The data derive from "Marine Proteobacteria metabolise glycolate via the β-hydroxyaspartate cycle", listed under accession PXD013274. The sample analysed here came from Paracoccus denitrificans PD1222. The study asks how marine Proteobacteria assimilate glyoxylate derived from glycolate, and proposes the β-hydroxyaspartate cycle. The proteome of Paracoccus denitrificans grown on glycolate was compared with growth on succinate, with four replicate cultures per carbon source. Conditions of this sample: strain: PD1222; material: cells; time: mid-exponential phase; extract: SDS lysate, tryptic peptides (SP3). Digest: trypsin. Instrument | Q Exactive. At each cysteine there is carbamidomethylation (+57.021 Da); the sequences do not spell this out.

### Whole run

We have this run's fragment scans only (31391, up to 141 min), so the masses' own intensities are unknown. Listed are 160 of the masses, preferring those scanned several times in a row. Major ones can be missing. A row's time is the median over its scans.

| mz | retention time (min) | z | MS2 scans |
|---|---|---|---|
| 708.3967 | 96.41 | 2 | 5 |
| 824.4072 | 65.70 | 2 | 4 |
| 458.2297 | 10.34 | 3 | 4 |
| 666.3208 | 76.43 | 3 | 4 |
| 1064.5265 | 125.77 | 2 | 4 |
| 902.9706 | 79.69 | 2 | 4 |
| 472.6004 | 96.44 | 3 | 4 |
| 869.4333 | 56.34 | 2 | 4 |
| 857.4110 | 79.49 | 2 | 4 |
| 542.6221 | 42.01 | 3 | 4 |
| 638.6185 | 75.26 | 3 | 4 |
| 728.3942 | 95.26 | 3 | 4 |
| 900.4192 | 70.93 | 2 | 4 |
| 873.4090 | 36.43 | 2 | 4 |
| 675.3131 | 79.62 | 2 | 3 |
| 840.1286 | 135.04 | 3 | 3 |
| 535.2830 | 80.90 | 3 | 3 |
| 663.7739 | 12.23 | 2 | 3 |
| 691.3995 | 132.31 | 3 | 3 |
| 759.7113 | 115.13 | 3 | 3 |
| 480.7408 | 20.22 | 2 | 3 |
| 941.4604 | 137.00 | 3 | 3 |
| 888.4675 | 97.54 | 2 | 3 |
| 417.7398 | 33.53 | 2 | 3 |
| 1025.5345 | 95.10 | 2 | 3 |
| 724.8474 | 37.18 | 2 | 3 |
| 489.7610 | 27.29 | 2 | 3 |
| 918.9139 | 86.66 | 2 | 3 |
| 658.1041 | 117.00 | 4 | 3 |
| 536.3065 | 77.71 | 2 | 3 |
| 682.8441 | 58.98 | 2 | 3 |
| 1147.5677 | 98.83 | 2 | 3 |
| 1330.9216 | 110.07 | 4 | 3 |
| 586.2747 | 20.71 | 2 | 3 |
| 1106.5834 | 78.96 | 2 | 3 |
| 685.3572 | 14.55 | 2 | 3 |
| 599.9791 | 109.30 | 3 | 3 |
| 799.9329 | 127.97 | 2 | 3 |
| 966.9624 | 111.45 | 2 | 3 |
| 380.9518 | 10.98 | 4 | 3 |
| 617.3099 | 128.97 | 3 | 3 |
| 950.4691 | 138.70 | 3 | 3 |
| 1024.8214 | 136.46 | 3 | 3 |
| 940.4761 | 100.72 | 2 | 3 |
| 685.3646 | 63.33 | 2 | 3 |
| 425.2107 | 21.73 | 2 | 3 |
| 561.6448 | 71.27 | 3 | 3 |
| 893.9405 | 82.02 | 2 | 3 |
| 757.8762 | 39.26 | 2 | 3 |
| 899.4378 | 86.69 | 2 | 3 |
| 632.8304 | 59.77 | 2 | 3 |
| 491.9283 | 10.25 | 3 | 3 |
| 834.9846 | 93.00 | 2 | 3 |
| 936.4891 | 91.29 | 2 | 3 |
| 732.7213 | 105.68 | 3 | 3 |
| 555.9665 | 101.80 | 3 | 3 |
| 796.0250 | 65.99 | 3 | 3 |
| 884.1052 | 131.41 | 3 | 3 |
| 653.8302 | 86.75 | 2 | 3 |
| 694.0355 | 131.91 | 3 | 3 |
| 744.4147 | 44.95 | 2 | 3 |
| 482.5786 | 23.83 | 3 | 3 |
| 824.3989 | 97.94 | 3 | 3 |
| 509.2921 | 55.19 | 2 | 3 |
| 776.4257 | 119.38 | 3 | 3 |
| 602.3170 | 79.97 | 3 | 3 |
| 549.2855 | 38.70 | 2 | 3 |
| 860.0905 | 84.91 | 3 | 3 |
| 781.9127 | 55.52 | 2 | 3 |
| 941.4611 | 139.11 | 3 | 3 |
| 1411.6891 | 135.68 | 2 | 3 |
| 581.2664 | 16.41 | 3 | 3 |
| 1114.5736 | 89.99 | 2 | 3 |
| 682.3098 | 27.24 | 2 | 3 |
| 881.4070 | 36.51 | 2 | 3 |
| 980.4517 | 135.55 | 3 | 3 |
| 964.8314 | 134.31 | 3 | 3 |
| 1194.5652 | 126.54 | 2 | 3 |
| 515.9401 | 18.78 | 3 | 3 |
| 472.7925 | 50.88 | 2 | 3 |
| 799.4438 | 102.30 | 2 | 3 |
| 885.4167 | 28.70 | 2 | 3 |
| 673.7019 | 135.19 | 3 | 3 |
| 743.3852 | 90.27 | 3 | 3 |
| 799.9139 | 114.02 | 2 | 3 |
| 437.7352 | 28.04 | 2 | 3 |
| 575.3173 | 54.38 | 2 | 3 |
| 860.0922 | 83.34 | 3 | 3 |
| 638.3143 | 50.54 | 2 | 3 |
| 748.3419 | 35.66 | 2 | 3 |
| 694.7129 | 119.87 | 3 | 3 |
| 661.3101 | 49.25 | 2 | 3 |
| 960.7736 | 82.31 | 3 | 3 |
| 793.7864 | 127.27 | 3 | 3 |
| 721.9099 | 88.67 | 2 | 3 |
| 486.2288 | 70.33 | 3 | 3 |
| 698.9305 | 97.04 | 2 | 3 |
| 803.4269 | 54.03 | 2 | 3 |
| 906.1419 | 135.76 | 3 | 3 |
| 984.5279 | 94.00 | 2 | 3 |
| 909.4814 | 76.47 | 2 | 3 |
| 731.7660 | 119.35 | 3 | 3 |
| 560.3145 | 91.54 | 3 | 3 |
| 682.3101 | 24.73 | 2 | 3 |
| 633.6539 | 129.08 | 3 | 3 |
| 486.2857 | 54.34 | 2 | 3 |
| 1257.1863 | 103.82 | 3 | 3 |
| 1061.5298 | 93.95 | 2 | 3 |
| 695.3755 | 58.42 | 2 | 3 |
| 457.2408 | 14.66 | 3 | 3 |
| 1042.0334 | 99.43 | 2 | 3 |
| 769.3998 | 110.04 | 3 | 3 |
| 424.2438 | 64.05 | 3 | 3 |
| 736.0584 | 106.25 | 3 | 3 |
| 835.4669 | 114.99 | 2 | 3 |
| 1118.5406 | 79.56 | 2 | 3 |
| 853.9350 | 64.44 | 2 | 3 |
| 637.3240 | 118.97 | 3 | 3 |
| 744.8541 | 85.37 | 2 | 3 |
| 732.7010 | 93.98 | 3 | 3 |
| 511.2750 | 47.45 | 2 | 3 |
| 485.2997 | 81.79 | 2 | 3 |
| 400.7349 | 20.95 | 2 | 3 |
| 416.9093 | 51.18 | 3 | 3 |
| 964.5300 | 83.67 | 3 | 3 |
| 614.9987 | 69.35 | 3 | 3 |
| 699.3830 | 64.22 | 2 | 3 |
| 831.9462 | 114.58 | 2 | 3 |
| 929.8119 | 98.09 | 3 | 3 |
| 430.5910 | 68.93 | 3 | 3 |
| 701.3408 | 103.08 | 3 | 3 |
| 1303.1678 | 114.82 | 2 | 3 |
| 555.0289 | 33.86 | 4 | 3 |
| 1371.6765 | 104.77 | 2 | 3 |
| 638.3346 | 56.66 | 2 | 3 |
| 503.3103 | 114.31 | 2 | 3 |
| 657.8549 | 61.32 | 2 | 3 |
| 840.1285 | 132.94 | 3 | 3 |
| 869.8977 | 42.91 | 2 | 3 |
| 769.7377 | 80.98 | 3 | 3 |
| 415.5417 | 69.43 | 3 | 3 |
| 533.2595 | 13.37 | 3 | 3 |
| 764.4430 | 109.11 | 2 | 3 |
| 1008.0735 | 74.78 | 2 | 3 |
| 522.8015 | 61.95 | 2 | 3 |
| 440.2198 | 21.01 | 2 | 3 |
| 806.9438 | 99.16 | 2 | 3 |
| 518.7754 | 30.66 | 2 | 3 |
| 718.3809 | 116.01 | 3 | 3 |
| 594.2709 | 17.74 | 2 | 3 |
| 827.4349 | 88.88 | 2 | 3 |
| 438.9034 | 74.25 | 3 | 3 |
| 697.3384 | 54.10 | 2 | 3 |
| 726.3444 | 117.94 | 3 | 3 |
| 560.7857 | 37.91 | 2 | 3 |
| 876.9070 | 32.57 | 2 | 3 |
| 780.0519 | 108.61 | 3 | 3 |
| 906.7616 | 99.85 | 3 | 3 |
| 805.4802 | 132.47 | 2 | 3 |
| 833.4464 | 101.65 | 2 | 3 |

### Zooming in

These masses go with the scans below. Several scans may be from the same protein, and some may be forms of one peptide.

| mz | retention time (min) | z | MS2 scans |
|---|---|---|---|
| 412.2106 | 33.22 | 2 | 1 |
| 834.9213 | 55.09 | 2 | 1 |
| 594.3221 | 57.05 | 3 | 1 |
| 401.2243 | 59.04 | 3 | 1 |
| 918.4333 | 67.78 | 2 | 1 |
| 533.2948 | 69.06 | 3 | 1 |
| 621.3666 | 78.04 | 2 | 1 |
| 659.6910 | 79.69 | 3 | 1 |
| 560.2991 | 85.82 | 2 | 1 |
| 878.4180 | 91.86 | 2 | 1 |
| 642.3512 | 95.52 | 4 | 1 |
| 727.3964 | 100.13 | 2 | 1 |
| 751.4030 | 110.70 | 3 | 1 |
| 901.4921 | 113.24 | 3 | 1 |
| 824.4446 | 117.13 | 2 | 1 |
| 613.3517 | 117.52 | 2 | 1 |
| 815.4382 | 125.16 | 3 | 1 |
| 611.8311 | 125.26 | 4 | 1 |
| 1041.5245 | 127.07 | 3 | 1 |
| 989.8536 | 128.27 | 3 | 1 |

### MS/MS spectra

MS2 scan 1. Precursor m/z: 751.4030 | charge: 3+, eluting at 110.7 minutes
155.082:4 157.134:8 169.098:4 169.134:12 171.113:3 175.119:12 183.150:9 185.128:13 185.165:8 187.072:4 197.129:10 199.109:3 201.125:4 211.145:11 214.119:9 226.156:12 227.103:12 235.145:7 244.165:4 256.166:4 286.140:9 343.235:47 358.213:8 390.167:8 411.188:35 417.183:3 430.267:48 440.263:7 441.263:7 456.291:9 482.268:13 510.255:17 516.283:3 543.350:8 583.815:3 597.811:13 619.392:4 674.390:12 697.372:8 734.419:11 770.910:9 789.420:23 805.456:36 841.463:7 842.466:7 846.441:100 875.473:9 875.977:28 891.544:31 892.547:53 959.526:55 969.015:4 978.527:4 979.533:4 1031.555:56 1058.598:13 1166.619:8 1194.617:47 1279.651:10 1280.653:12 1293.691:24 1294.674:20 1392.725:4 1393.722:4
Peptide candidates:
1) LAALLHDAPEYVIGDMISPVK: 0.95
Protein: Metal dependent phosphohydrolase (Pden_2783, A1B5S3)
Labelled peaks:
- 157.134: a2
- 169.098: int(AP)
- 169.134: int(PV-CO)
- 171.113: int(IG)
- 185.128: b2
- 187.072: int(DA)
- 197.129: int(PV)
- 199.109: int(PE-CO)
- 201.125: int(IS)
- 227.103: int(PE)
- 256.166: b3
- 286.140: int(IGD)
- 343.235: y3
- 390.167: int(PEY)
- 417.183: int(IGDM)
- 430.267: y4
- 516.283: b10++
- 543.350: y5
- 597.811: b11++
- 619.392: b6
- 674.390: y6
- 734.419: b7
- 789.420: y7
- 805.456: b8
- 846.441: y8
- 959.526: y9
- 1031.555: b10
- 1058.598: y10
- 1166.619: a11
- 1194.617: b11
- 1293.691: b12

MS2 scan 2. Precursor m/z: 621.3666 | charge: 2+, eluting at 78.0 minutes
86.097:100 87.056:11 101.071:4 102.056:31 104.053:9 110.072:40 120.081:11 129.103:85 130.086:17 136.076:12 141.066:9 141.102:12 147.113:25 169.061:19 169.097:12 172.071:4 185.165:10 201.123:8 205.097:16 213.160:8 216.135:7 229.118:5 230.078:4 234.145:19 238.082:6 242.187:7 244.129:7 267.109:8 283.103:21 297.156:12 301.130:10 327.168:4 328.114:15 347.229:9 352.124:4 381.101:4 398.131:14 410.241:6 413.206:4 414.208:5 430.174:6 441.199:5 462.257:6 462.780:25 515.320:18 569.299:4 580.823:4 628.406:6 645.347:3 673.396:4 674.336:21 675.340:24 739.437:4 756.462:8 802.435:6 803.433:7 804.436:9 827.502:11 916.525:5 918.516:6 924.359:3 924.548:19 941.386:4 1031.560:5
Peptide candidates:
1) FGLPAQLPATVK: 0.99
Protein: Metal dependent phosphohydrolase (Pden_2783, A1B5S3)
Labelled peaks:
- 86.097: immonium L/I
- 101.071: immonium Q
- 120.081: immonium F
- 129.103: y1-H2O
- 130.086: y1-NH3
- 147.113: y1
- 205.097: b2
- 297.156: int(PAQ)
- 347.229: y3
- 410.241: int(LPAQ)
- 462.780: y9++
- 515.320: y5
- 628.406: y6
- 739.437: y7-NH3
- 756.462: y7
- 827.502: y8
- 924.548: y9

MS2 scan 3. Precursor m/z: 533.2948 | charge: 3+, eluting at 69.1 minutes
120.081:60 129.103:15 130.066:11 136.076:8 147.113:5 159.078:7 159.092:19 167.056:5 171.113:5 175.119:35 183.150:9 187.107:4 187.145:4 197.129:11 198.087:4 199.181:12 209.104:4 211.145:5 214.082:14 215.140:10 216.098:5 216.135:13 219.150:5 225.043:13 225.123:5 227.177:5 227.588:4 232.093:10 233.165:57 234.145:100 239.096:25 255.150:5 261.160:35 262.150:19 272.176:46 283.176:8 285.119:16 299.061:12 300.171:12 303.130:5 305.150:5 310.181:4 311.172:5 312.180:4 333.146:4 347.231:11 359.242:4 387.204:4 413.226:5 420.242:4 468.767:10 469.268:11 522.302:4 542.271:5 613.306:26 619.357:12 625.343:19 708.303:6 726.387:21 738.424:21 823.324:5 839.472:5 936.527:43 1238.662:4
Peptide candidates:
1) LFVSGSAPLLAETHR: 0.99
Protein: AMP-dependent synthetase and ligase (Pden_1719, A1B2S2)
Labelled peaks:
- 120.081: immonium F
- 175.119: y1
- 198.087: int(GSA-H2O)
- 214.082: int(SGS-H2O)
- 216.098: int(GSA)
- 232.093: int(SGS)
- 233.165: a2
- 261.160: b2
- 303.130: int(SGSA)
- 312.180: y2
- 413.226: y3
- 420.242: y7++
- 468.767: y8++
- 469.268: y8++ iso1
- 542.271: y4
- 613.306: y5
- 726.387: y6
- 839.472: y7
- 936.527: y8
- 1238.662: y12

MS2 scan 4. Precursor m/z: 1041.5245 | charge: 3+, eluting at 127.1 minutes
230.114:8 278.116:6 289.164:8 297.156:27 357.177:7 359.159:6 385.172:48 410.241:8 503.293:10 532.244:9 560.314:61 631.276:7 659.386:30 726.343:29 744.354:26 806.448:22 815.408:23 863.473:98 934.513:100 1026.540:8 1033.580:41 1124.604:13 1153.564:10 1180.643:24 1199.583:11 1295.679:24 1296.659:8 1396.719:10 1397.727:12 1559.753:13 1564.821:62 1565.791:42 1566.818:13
Peptide candidates:
1) GIADQTGTPAQIYNQPATDFVAGFVGTLNR: 0.99
Protein: ABC transporter related protein (Pden_0832, A1B0A0)
Labelled peaks:
- 230.114: int(QT)
- 289.164: y2
- 297.156: int(PAQ)
- 357.177: b4
- 385.172: int(PATD)
- 410.241: int(PAQI)
- 503.293: y4
- 532.244: int(PATDF)
- 560.314: y5
- 659.386: y6
- 726.343: b8-H2O
- 744.354: b8
- 806.448: y7
- 863.473: y8
- 934.513: y9
- 1033.580: y10
- 1153.564: b12
- 1180.643: y11
- 1295.679: y12
- 1396.719: y13
- 1397.727: y13 iso1
- 1564.821: y15

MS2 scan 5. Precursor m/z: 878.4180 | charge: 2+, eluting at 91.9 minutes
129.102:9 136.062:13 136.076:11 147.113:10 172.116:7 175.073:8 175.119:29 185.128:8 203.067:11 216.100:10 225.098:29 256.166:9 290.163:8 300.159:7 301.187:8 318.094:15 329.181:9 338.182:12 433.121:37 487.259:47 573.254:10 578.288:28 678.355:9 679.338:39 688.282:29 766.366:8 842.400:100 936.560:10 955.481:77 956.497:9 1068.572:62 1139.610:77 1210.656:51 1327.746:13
Peptide candidates:
1) DSDDLAALLYTSGTTGR: 0.90
Protein: AMP-dependent synthetase and ligase (Pden_1719, A1B2S2)
Labelled peaks:
- 136.076: immonium Y
- 175.073: a2
- 175.119: y1
- 185.128: int(LA)
- 203.067: b2
- 256.166: int(LAA)
- 300.159: int(DLA)
- 318.094: b3
- 433.121: b4
- 578.288: y6
- 679.338: y7
- 688.282: b7
- 842.400: y8
- 955.481: y9
- 1068.572: y10
- 1139.610: y11
- 1210.656: y12

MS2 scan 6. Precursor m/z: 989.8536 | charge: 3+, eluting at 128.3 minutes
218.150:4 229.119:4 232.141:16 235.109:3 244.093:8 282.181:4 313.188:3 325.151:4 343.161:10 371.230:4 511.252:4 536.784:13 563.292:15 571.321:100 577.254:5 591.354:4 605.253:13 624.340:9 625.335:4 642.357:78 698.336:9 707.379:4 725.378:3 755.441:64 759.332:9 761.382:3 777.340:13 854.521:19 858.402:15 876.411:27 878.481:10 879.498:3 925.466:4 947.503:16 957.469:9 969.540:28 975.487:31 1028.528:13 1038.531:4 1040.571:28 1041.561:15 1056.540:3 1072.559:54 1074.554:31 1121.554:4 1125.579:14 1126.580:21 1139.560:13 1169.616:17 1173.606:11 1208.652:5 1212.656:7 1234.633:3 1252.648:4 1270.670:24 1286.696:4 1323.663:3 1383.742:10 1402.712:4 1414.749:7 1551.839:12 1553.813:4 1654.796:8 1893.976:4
Peptide candidates:
1) DFGEGVTAVVVPTGSPALTEADVLAPLEGR: 0.99
Protein: AMP-dependent synthetase and ligase (Pden_1719, A1B2S2)
Labelled peaks:
- 232.141: y2
- 235.109: a2
- 244.093: int(GEG)
- 282.181: int(PAL)
- 343.161: int(GEGV)
- 371.230: int(VTAV)
- 511.252: int(PTGSPA)
- 571.321: y5
- 605.253: b6
- 624.340: y6-H2O
- 625.335: y6-NH3
- 642.357: y6
- 755.441: y7
- 759.332: b8-H2O
- 777.340: b8
- 854.521: y8
- 858.402: b9-H2O
- 876.411: b9
- 947.503: y19++
- 957.469: b10-H2O
- 969.540: y9
- 975.487: b10
- 1040.571: y10
- 1056.540: b11-H2O
- 1074.554: b11
- 1169.616: y11
- 1252.648: y12-H2O
- 1270.670: y12
- 1383.742: y13
- 1551.839: y15
- 1893.976: y19
Apparently also in the isolation window: ILNHLMGVTTGAMDVGALTPPLWGFEAR, charge 3, m/z 989.84; its peaks: y9 1072.559, y10 1173.606, b12 1208.652, y11 1286.696, y13 1414.749

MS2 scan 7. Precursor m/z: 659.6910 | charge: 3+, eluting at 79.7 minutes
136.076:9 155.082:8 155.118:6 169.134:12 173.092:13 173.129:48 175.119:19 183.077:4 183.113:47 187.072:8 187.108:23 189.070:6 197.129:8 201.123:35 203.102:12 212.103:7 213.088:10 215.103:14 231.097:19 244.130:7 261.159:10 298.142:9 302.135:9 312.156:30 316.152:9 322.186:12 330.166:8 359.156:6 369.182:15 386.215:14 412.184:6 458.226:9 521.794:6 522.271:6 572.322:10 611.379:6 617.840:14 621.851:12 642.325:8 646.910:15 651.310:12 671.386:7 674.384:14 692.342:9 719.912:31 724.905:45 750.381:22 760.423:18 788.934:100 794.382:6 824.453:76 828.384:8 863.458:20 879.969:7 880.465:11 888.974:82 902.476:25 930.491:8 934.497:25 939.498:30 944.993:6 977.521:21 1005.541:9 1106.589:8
Peptide candidates:
1) VTEAGATITRPIFSFPGGR: 0.99
Protein: Glyoxalase/bleomycin resistance protein/dioxygenase (Pden_3615, A1B838)
Labelled peaks:
- 155.082: int(PG)
- 173.092: int(AT)
- 173.129: a2
- 175.119: y1
- 183.113: b2-H2O
- 201.123: b2
- 203.102: int(TE-CO)
- 212.103: int(PGG)
- 213.088: int(TE-H2O)
- 231.097: int(TE)
- 261.159: int(IF)
- 302.135: int(TEA)
- 312.156: b3-H2O
- 330.166: b3
- 359.156: int(TEAG)
- 386.215: y4
- 458.226: b5
- 617.840: y11++
- 674.384: y12++
- 724.905: y13++
- 760.423: y14++
- 788.934: y15++
- 824.453: y16++
- 879.969: y17-H2O++
- 880.465: y8
- 888.974: y17++
- 930.491: y18-H2O++
- 939.498: y18++
- 977.521: y9

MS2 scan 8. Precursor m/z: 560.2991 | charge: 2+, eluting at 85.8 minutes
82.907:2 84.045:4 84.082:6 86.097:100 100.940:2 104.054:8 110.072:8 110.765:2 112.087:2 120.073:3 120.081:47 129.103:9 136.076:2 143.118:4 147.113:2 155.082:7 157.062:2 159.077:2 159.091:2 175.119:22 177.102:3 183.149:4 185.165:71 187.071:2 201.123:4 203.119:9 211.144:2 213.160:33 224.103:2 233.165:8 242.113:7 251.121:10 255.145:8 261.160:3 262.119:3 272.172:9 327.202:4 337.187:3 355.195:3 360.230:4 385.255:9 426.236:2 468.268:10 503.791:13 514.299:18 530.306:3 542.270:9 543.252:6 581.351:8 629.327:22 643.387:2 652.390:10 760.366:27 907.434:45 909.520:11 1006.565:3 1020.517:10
Peptide candidates:
1) VLFMDELPR: 0.99
Protein: AMP-dependent synthetase and ligase (Pden_1719, A1B2S2)
Labelled peaks:
- 84.045: immonium E-H2O
- 86.097: immonium L/I
- 104.054: immonium M
- 112.087: immonium R-NH3
- 120.081: immonium F
- 175.119: y1
- 183.149: int(LP-CO)
- 185.165: a2
- 211.144: int(LP)
- 213.160: b2
- 233.165: int(LF-CO)
- 255.145: y2-NH3
- 261.160: int(LF)
- 272.172: y2
- 360.230: b3
- 385.255: y3
- 514.299: y4
- 629.327: y5
- 760.366: y6
- 907.434: y7
- 1020.517: y8

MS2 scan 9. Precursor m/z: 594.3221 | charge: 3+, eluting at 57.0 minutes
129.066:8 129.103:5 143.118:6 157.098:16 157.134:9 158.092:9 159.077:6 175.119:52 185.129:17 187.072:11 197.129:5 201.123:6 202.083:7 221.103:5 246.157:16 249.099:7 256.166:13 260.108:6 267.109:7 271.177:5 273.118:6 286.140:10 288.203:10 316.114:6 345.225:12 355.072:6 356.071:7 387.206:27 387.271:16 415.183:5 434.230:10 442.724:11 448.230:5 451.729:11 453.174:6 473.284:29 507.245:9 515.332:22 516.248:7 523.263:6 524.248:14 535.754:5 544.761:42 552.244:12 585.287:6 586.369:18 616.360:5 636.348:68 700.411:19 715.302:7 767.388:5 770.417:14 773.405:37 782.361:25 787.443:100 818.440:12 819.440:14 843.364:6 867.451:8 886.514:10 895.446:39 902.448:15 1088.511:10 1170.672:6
Peptide candidates:
1) GAMLTHGNLVSNAQVLR: 0.99
Protein: AMP-dependent synthetase and ligase (Pden_1719, A1B2S2)
Labelled peaks:
- 129.066: b2
- 158.092: y1-NH3
- 175.119: y1
- 202.083: int(SN)
- 260.108: b3
- 271.177: y2-NH3
- 273.118: int(SNA)
- 288.203: y2
- 387.271: y3
- 448.230: b9++
- 515.332: y4
- 586.369: y5
- 700.411: y6
- 770.417: y7-NH3
- 782.361: b8
- 787.443: y7
- 818.440: y15-NH3++
- 867.451: a9
- 886.514: y8
- 895.446: b9

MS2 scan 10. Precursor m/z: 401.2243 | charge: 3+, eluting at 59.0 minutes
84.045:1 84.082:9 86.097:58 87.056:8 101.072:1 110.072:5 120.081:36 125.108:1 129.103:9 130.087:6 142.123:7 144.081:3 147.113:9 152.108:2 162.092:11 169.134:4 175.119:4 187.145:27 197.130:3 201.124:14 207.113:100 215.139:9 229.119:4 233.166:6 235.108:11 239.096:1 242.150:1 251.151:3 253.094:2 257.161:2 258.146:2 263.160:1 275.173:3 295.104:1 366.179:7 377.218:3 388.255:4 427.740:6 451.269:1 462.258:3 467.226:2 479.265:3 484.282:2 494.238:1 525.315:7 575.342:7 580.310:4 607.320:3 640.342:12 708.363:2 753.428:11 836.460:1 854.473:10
Peptide candidates:
1) SFLTLDHLQK: 0.99
Protein: ABC transporter related protein (Pden_0832, A1B0A0)
Labelled peaks:
- 84.045: immonium Q-NH3
- 84.082: immonium K-NH3
- 86.097: immonium L/I
- 101.072: immonium Q
- 110.072: immonium H
- 120.081: immonium F
- 129.103: y1-H2O
- 130.087: y1-NH3
- 147.113: y1
- 187.145: int(LT-CO)
- 197.130: int(LT-H2O)
- 201.124: int(LD-CO)
- 207.113: a2
- 215.139: int(LT)
- 229.119: int(LD)
- 235.108: b2
- 242.150: int(LQ)
- 251.151: int(HL)
- 253.094: int(DH)
- 257.161: y2-H2O
- 258.146: y2-NH3
- 263.160: y4++
- 275.173: y2
- 366.179: int(LDH)
- 377.218: y6++
- 388.255: y3
- 427.740: y7++
- 467.226: int(TLDH)
- 479.265: int(LDHL)
- 484.282: y8++
- 494.238: int(DHLQ)
- 525.315: y4
- 640.342: y5
- 753.428: y6
- 836.460: y7-H2O
- 854.473: y7

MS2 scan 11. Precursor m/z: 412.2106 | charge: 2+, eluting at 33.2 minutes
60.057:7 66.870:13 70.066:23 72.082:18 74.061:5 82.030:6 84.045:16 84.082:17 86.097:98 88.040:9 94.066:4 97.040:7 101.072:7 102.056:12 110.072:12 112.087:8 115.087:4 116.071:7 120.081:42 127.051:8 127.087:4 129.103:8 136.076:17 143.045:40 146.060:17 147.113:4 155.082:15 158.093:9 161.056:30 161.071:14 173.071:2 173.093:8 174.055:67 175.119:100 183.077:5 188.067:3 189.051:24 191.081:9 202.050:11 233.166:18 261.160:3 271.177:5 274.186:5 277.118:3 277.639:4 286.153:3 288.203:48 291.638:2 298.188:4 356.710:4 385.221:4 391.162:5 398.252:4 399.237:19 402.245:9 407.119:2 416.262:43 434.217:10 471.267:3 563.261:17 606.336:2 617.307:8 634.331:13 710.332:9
Peptide candidates:
1) IFEGMAR: 0.90
Protein: AMP-dependent synthetase and ligase (Pden_1719, A1B2S2)
Labelled peaks:
- 84.045: immonium E-H2O
- 86.097: immonium L/I
- 102.056: immonium E
- 112.087: immonium R-NH3
- 120.081: immonium F
- 158.093: y1-NH3
- 175.119: y1
- 233.166: a2
- 261.160: b2
- 434.217: y4
- 563.261: y5
- 710.332: y6

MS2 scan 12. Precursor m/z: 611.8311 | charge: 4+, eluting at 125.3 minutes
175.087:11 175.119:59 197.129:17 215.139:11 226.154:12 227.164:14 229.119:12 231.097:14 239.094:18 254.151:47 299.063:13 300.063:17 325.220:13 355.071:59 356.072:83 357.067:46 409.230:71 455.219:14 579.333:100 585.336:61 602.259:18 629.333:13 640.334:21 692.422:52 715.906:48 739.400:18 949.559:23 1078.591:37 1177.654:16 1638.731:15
Peptide candidates:
1) EIETEIDALPGVVESAVIGLPHR: 0.90
Protein: AMP-dependent synthetase and ligase (Pden_1719, A1B2S2)
Labelled peaks:
- 175.119: y1
- 215.139: a2
- 229.119: int(ID)
- 231.097: int(ET)
- 254.151: int(PGV)
- 409.230: y3
- 455.219: b4-H2O
- 579.333: y5
- 602.259: b5
- 692.422: y6
- 715.906: y14++
- 949.559: y9
- 1078.591: y10
- 1177.654: y11

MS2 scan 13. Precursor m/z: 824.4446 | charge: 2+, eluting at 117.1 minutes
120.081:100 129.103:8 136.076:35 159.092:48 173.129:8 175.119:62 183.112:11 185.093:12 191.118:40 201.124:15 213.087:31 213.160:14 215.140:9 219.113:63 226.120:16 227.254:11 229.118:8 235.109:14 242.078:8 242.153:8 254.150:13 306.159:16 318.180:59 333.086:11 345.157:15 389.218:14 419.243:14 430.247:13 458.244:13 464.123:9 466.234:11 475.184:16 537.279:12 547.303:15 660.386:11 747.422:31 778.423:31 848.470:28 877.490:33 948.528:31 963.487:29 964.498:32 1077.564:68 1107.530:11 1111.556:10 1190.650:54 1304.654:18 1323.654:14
Peptide candidates:
1) ISAWLEAVQIAGFSR: 0.99
Protein: Metal dependent phosphohydrolase (Pden_2783, A1B5S3)
Labelled peaks:
- 120.081: immonium F
- 159.092: immonium W
- 173.129: a2
- 175.119: y1
- 183.112: b2-H2O
- 201.124: b2
- 235.109: int(FS)
- 242.153: int(QI)
- 254.150: b3-H2O
- 345.157: int(SAW)
- 430.247: y8-H2O++
- 458.244: b4
- 537.279: y5
- 778.423: y7
- 877.490: y8
- 948.528: y9
- 1077.564: y10
- 1190.650: y11
Apparently also in the isolation window: AFVAYMMGCDPDFDTSLQIMR, charge 3, m/z 823.36; its peaks: b2 219.113, y2 306.159, b3 318.180, b4 389.218, y3 419.243, y4 547.303, y5 660.386, y6 747.422, y7 848.470

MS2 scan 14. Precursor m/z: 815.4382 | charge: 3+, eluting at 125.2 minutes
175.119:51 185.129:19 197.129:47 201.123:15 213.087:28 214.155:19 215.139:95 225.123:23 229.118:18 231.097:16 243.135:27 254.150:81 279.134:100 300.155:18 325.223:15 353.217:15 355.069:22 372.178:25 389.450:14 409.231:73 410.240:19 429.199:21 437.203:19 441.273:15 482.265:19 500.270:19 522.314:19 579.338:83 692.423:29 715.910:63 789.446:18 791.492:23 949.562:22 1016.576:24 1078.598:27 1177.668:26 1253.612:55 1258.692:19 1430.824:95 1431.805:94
The same neutral mass as scan 12, at another charge and at about the same time. Recurring here: that scan's y1, y3, y5, y6, y9, y10, y11 and y14++.
Peptide candidates:
1) EIETEIDALPGVVESAVIGLPHR: 0.99
Protein: AMP-dependent synthetase and ligase (Pden_1719, A1B2S2)
Labelled peaks:
- 175.119: y1
- 185.129: int(AL)
- 201.123: int(ID-CO)
- 213.087: int(ET-H2O)
- 215.139: a2
- 225.123: b2-H2O
- 229.118: int(ID)
- 231.097: int(ET)
- 243.135: b2
- 254.150: int(PGV)
- 300.155: int(IDA)
- 353.217: int(PGVV)
- 372.178: b3
- 409.231: y3
- 429.199: int(EIDA)
- 482.265: int(PGVVE)
- 522.314: y4
- 579.338: y5
- 692.423: y6
- 715.910: y14++
- 791.492: y7
- 949.562: y9
- 1078.598: y10
- 1177.668: y11
- 1430.824: y14

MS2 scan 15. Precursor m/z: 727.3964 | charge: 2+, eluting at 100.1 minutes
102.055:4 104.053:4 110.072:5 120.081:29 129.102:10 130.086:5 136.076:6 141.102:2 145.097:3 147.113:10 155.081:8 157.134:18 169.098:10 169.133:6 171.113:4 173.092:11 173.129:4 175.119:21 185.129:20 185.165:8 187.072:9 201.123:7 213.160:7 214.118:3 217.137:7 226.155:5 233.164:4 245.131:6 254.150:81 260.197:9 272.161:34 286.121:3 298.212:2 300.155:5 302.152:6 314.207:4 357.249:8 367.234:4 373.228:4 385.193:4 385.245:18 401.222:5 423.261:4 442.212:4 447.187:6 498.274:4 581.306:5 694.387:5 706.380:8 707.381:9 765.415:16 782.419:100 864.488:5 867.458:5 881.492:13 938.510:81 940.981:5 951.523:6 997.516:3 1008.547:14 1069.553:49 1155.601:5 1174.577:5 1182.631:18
Peptide candidates:
1) ATVLMGVPTFYVR: 0.99
Protein: AMP-dependent synthetase and ligase (Pden_1719, A1B2S2)
Labelled peaks:
- 104.053: immonium M
- 120.081: immonium F
- 136.076: immonium Y
- 145.097: a2
- 155.081: b2-H2O
- 173.092: b2
- 173.129: int(TV-CO)
- 175.119: y1
- 185.165: int(VL-CO)
- 201.123: int(TV)
- 213.160: int(VL)
- 217.137: int(LM-CO)
- 245.131: int(LM)
- 254.150: b3-H2O
- 272.161: b3
- 302.152: int(LMG)
- 314.207: int(TVL)
- 357.249: a4
- 367.234: b4-H2O
- 385.193: int(MGVP)
- 385.245: b4
- 401.222: int(VLMG)
- 498.274: b5-H2O
- 782.419: y6
- 881.492: y7
- 938.510: y8
- 1069.553: y9
- 1182.631: y10

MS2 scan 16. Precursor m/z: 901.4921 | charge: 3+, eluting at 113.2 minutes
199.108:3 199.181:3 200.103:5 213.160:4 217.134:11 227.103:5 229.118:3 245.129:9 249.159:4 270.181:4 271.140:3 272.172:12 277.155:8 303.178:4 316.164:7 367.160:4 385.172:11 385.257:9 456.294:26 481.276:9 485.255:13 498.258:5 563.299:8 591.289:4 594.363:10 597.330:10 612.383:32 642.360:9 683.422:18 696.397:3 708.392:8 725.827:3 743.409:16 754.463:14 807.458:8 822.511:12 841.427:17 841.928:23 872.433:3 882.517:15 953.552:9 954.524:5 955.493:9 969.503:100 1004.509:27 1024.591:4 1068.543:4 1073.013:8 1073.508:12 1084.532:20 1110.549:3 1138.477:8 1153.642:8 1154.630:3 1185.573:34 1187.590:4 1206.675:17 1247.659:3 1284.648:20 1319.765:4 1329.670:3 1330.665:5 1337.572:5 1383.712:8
Peptide candidates:
1) IAGTVGLPLPGTEIVVTDPETGAELPR: 0.98
Protein: AMP-dependent synthetase and ligase (Pden_1719, A1B2S2)
Labelled peaks:
- 199.108: int(PE-CO)
- 213.160: int(IV)
- 227.103: int(PE)
- 270.181: int(VGL)
- 272.172: y2
- 385.172: int(PGTE)
- 385.257: y3
- 481.276: b6-H2O
- 485.255: y9++
- 498.258: int(PGTEI)
- 594.363: b7-H2O
- 597.330: int(PGTEIV)
- 642.360: y6
- 743.409: y7
- 822.511: b9
- 969.503: y9
- 1084.532: y10
- 1185.573: y11
- 1206.675: b13
- 1284.648: y12
- 1319.765: b14
- 1383.712: y13

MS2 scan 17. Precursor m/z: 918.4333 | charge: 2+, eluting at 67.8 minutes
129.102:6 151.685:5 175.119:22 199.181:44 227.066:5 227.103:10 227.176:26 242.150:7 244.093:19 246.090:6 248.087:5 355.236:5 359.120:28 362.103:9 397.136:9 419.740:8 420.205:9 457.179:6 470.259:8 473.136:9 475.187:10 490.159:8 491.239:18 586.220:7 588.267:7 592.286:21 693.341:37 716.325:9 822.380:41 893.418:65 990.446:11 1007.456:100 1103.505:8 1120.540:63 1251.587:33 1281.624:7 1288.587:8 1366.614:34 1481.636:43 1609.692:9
Peptide candidates:
1) LLQDDMLNAETTANMR: 0.99
Protein: AMP-dependent synthetase and ligase (Pden_1719, A1B2S2)
Labelled peaks:
- 175.119: y1
- 199.181: a2
- 227.176: b2
- 242.150: int(LQ)
- 244.093: int(QD)
- 246.090: int(NM)
- 355.236: b3
- 359.120: int(QDD)
- 362.103: int(DDM)
- 420.205: y3
- 470.259: b4
- 475.187: int(DDML)
- 490.159: int(QDDM)
- 491.239: y4
- 592.286: y5
- 693.341: y6
- 716.325: b6
- 822.380: y7
- 893.418: y8
- 990.446: y9-NH3
- 1007.456: y9
- 1103.505: y10-NH3
- 1120.540: y10
- 1251.587: y11
- 1366.614: y12
- 1481.636: y13
- 1609.692: y14

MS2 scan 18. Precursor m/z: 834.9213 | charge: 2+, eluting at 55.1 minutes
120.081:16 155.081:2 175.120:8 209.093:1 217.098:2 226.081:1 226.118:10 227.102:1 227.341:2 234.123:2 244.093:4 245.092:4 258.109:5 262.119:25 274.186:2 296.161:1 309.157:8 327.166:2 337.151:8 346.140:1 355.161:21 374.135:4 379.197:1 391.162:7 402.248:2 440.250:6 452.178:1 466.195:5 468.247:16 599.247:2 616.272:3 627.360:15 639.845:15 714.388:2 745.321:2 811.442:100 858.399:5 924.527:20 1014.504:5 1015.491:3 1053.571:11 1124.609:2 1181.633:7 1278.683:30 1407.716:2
Peptide candidates:
1) FNEPGAELPSPGAQVR: 0.99
Protein: ABC transporter related protein (Pden_0832, A1B0A0)
Labelled peaks:
- 120.081: immonium F
- 155.081: int(PG)
- 175.120: y1
- 209.093: int(EP-H2O)
- 226.081: int(NE-H2O)
- 226.118: int(PGA)
- 227.102: int(EP)
- 234.123: a2
- 244.093: int(NE)
- 245.092: b2-NH3
- 258.109: int(GAE)
- 262.119: b2
- 274.186: y2
- 355.161: int(EPGA)
- 374.135: b3-NH3
- 391.162: b3
- 402.248: y3
- 468.247: int(PGAEL)
- 599.247: b6-NH3
- 616.272: b6
- 627.360: y6
- 639.845: y13++
- 714.388: y7
- 745.321: b7
- 811.442: y8
- 858.399: b8
- 924.527: y9
- 1053.571: y10
- 1124.609: y11
- 1181.633: y12
- 1278.683: y13
- 1407.716: y14

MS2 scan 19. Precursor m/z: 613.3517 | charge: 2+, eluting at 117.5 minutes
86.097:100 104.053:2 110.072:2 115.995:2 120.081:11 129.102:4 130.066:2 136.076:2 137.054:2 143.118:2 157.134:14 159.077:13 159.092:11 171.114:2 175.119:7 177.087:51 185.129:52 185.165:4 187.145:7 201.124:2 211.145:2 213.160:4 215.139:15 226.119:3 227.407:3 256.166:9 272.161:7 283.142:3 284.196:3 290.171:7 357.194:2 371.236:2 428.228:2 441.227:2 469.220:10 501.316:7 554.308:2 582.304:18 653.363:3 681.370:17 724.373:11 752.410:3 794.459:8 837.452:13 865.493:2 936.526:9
Peptide candidates:
1) LAAPGAGWLVLTG: 0.99
Protein: ABC transporter related protein (Pden_0832, A1B0A0)
Labelled peaks:
- 86.097: immonium L/I
- 157.134: a2
- 159.077: y2-H2O
- 159.092: immonium W
- 177.087: y2
- 185.129: b2
- 185.165: int(LV-CO)
- 187.145: int(LT-CO)
- 213.160: int(LV)
- 215.139: int(LT)
- 226.119: int(APG)
- 256.166: b3
- 272.161: y3-H2O
- 283.142: int(PGAG)
- 290.171: y3
- 357.194: int(GWL)
- 371.236: y4-H2O
- 428.228: int(AGWL)
- 469.220: int(PGAGW)
- 582.304: int(PGAGWL)
- 724.373: b8
- 837.452: b9
- 936.526: b10

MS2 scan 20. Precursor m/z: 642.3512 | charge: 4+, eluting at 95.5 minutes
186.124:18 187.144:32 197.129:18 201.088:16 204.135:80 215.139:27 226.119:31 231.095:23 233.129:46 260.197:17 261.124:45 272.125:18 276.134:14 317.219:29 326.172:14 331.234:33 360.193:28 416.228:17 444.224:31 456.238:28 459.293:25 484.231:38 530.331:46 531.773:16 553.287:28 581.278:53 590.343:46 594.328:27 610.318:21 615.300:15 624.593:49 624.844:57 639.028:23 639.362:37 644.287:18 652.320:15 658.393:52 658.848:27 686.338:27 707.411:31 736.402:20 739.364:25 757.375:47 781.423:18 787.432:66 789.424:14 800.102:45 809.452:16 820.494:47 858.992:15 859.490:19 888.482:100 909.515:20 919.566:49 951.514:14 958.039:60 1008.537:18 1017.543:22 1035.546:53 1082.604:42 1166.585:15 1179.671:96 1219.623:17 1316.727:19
Peptide candidates:
1) APGAFAHPTVTTVHPYVLLNYLGK: 0.90
Labelled peaks:
- 186.124: y2-H2O
- 204.135: y2
- 226.119: b3
- 276.134: int(GAF)
- 317.219: y3
- 360.193: int(PYV)
- 416.228: a5
- 444.224: b5
- 590.343: y10++
- 594.328: y5
- 624.593: y23++++
- 624.844: y23++++ iso1
- 639.028: y17+++
- 639.362: y17+++ iso1
- 652.320: b7
- 707.411: y6
- 800.102: y22+++
- 809.452: y14++
- 820.494: y7
- 858.992: y15++
- 859.490: y15++ iso1
- 909.515: y16++
- 919.566: y8
- 958.039: y17++
- 1035.546: b20-NH3++
- 1179.671: y10
- 1316.727: y11

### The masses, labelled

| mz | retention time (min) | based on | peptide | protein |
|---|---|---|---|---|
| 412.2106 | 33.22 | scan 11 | IFEGMAR | AMP-dependent synthetase and ligase (A1B2S2) |
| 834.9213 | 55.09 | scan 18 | FNEPGAELPSPGAQVR | ABC transporter related protein (A1B0A0) |
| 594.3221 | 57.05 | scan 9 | GAMLTHGNLVSNAQVLR | AMP-dependent synthetase and ligase (A1B2S2) |
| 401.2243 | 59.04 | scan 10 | SFLTLDHLQK | ABC transporter related protein (A1B0A0) |
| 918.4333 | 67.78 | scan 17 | LLQDDMLNAETTANMR | AMP-dependent synthetase and ligase (A1B2S2) |
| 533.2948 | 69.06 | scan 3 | LFVSGSAPLLAETHR | AMP-dependent synthetase and ligase (A1B2S2) |
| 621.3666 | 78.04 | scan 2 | FGLPAQLPATVK | Metal dependent phosphohydrolase (A1B5S3) |
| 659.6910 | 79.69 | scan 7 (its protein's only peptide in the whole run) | VTEAGATITRPIFSFPGGR | Glyoxalase/bleomycin resistance protein/dioxygenase (A1B838) (rests on one peptide) |
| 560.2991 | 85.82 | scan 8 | VLFMDELPR | AMP-dependent synthetase and ligase (A1B2S2) |
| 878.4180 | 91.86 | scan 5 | DSDDLAALLYTSGTTGR | AMP-dependent synthetase and ligase (A1B2S2) |
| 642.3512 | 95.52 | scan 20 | APGAFAHPTVTTVHPYVLLNYLGK | - |
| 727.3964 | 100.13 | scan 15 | ATVLMGVPTFYVR | AMP-dependent synthetase and ligase (A1B2S2) |
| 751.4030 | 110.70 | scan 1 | LAALLHDAPEYVIGDMISPVK | Metal dependent phosphohydrolase (A1B5S3) |
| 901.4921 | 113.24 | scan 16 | IAGTVGLPLPGTEIVVTDPETGAELPR | AMP-dependent synthetase and ligase (A1B2S2) |
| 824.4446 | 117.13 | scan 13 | ISAWLEAVQIAGFSR | Metal dependent phosphohydrolase (A1B5S3) |
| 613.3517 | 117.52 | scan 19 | LAAPGAGWLVLTG | ABC transporter related protein (A1B0A0) |
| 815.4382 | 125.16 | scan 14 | EIETEIDALPGVVESAVIGLPHR | AMP-dependent synthetase and ligase (A1B2S2) |
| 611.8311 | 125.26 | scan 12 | EIETEIDALPGVVESAVIGLPHR | AMP-dependent synthetase and ligase (A1B2S2) |
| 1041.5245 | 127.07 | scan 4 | GIADQTGTPAQIYNQPATDFVAGFVGTLNR | ABC transporter related protein (A1B0A0) |
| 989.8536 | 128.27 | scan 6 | DFGEGVTAVVVPTGSPALTEADVLAPLEGR | AMP-dependent synthetase and ligase (A1B2S2) |

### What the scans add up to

- Scans 1, 2 and 13: 3 peptides of Metal dependent phosphohydrolase (Pden_2783, A1B5S3). These scans cover residues 79-99, 121-132 and 141-155 of its 202 residues.
- Scans 3, 5, 6, 8, 9, 11, 12, 14, 15, 16 and 17: 10 peptides of AMP-dependent synthetase and ligase (Pden_1719, A1B2S2). These scans cover residues 153-169, 172-188, 236-286, 318-344, 413-465 and 475-483 of its 503 residues.
- Scans 4, 10, 18 and 19: 4 peptides of ABC transporter related protein (Pden_0832, A1B0A0). These scans cover residues 2-11, 210-239 and 316-344 of its 344 residues.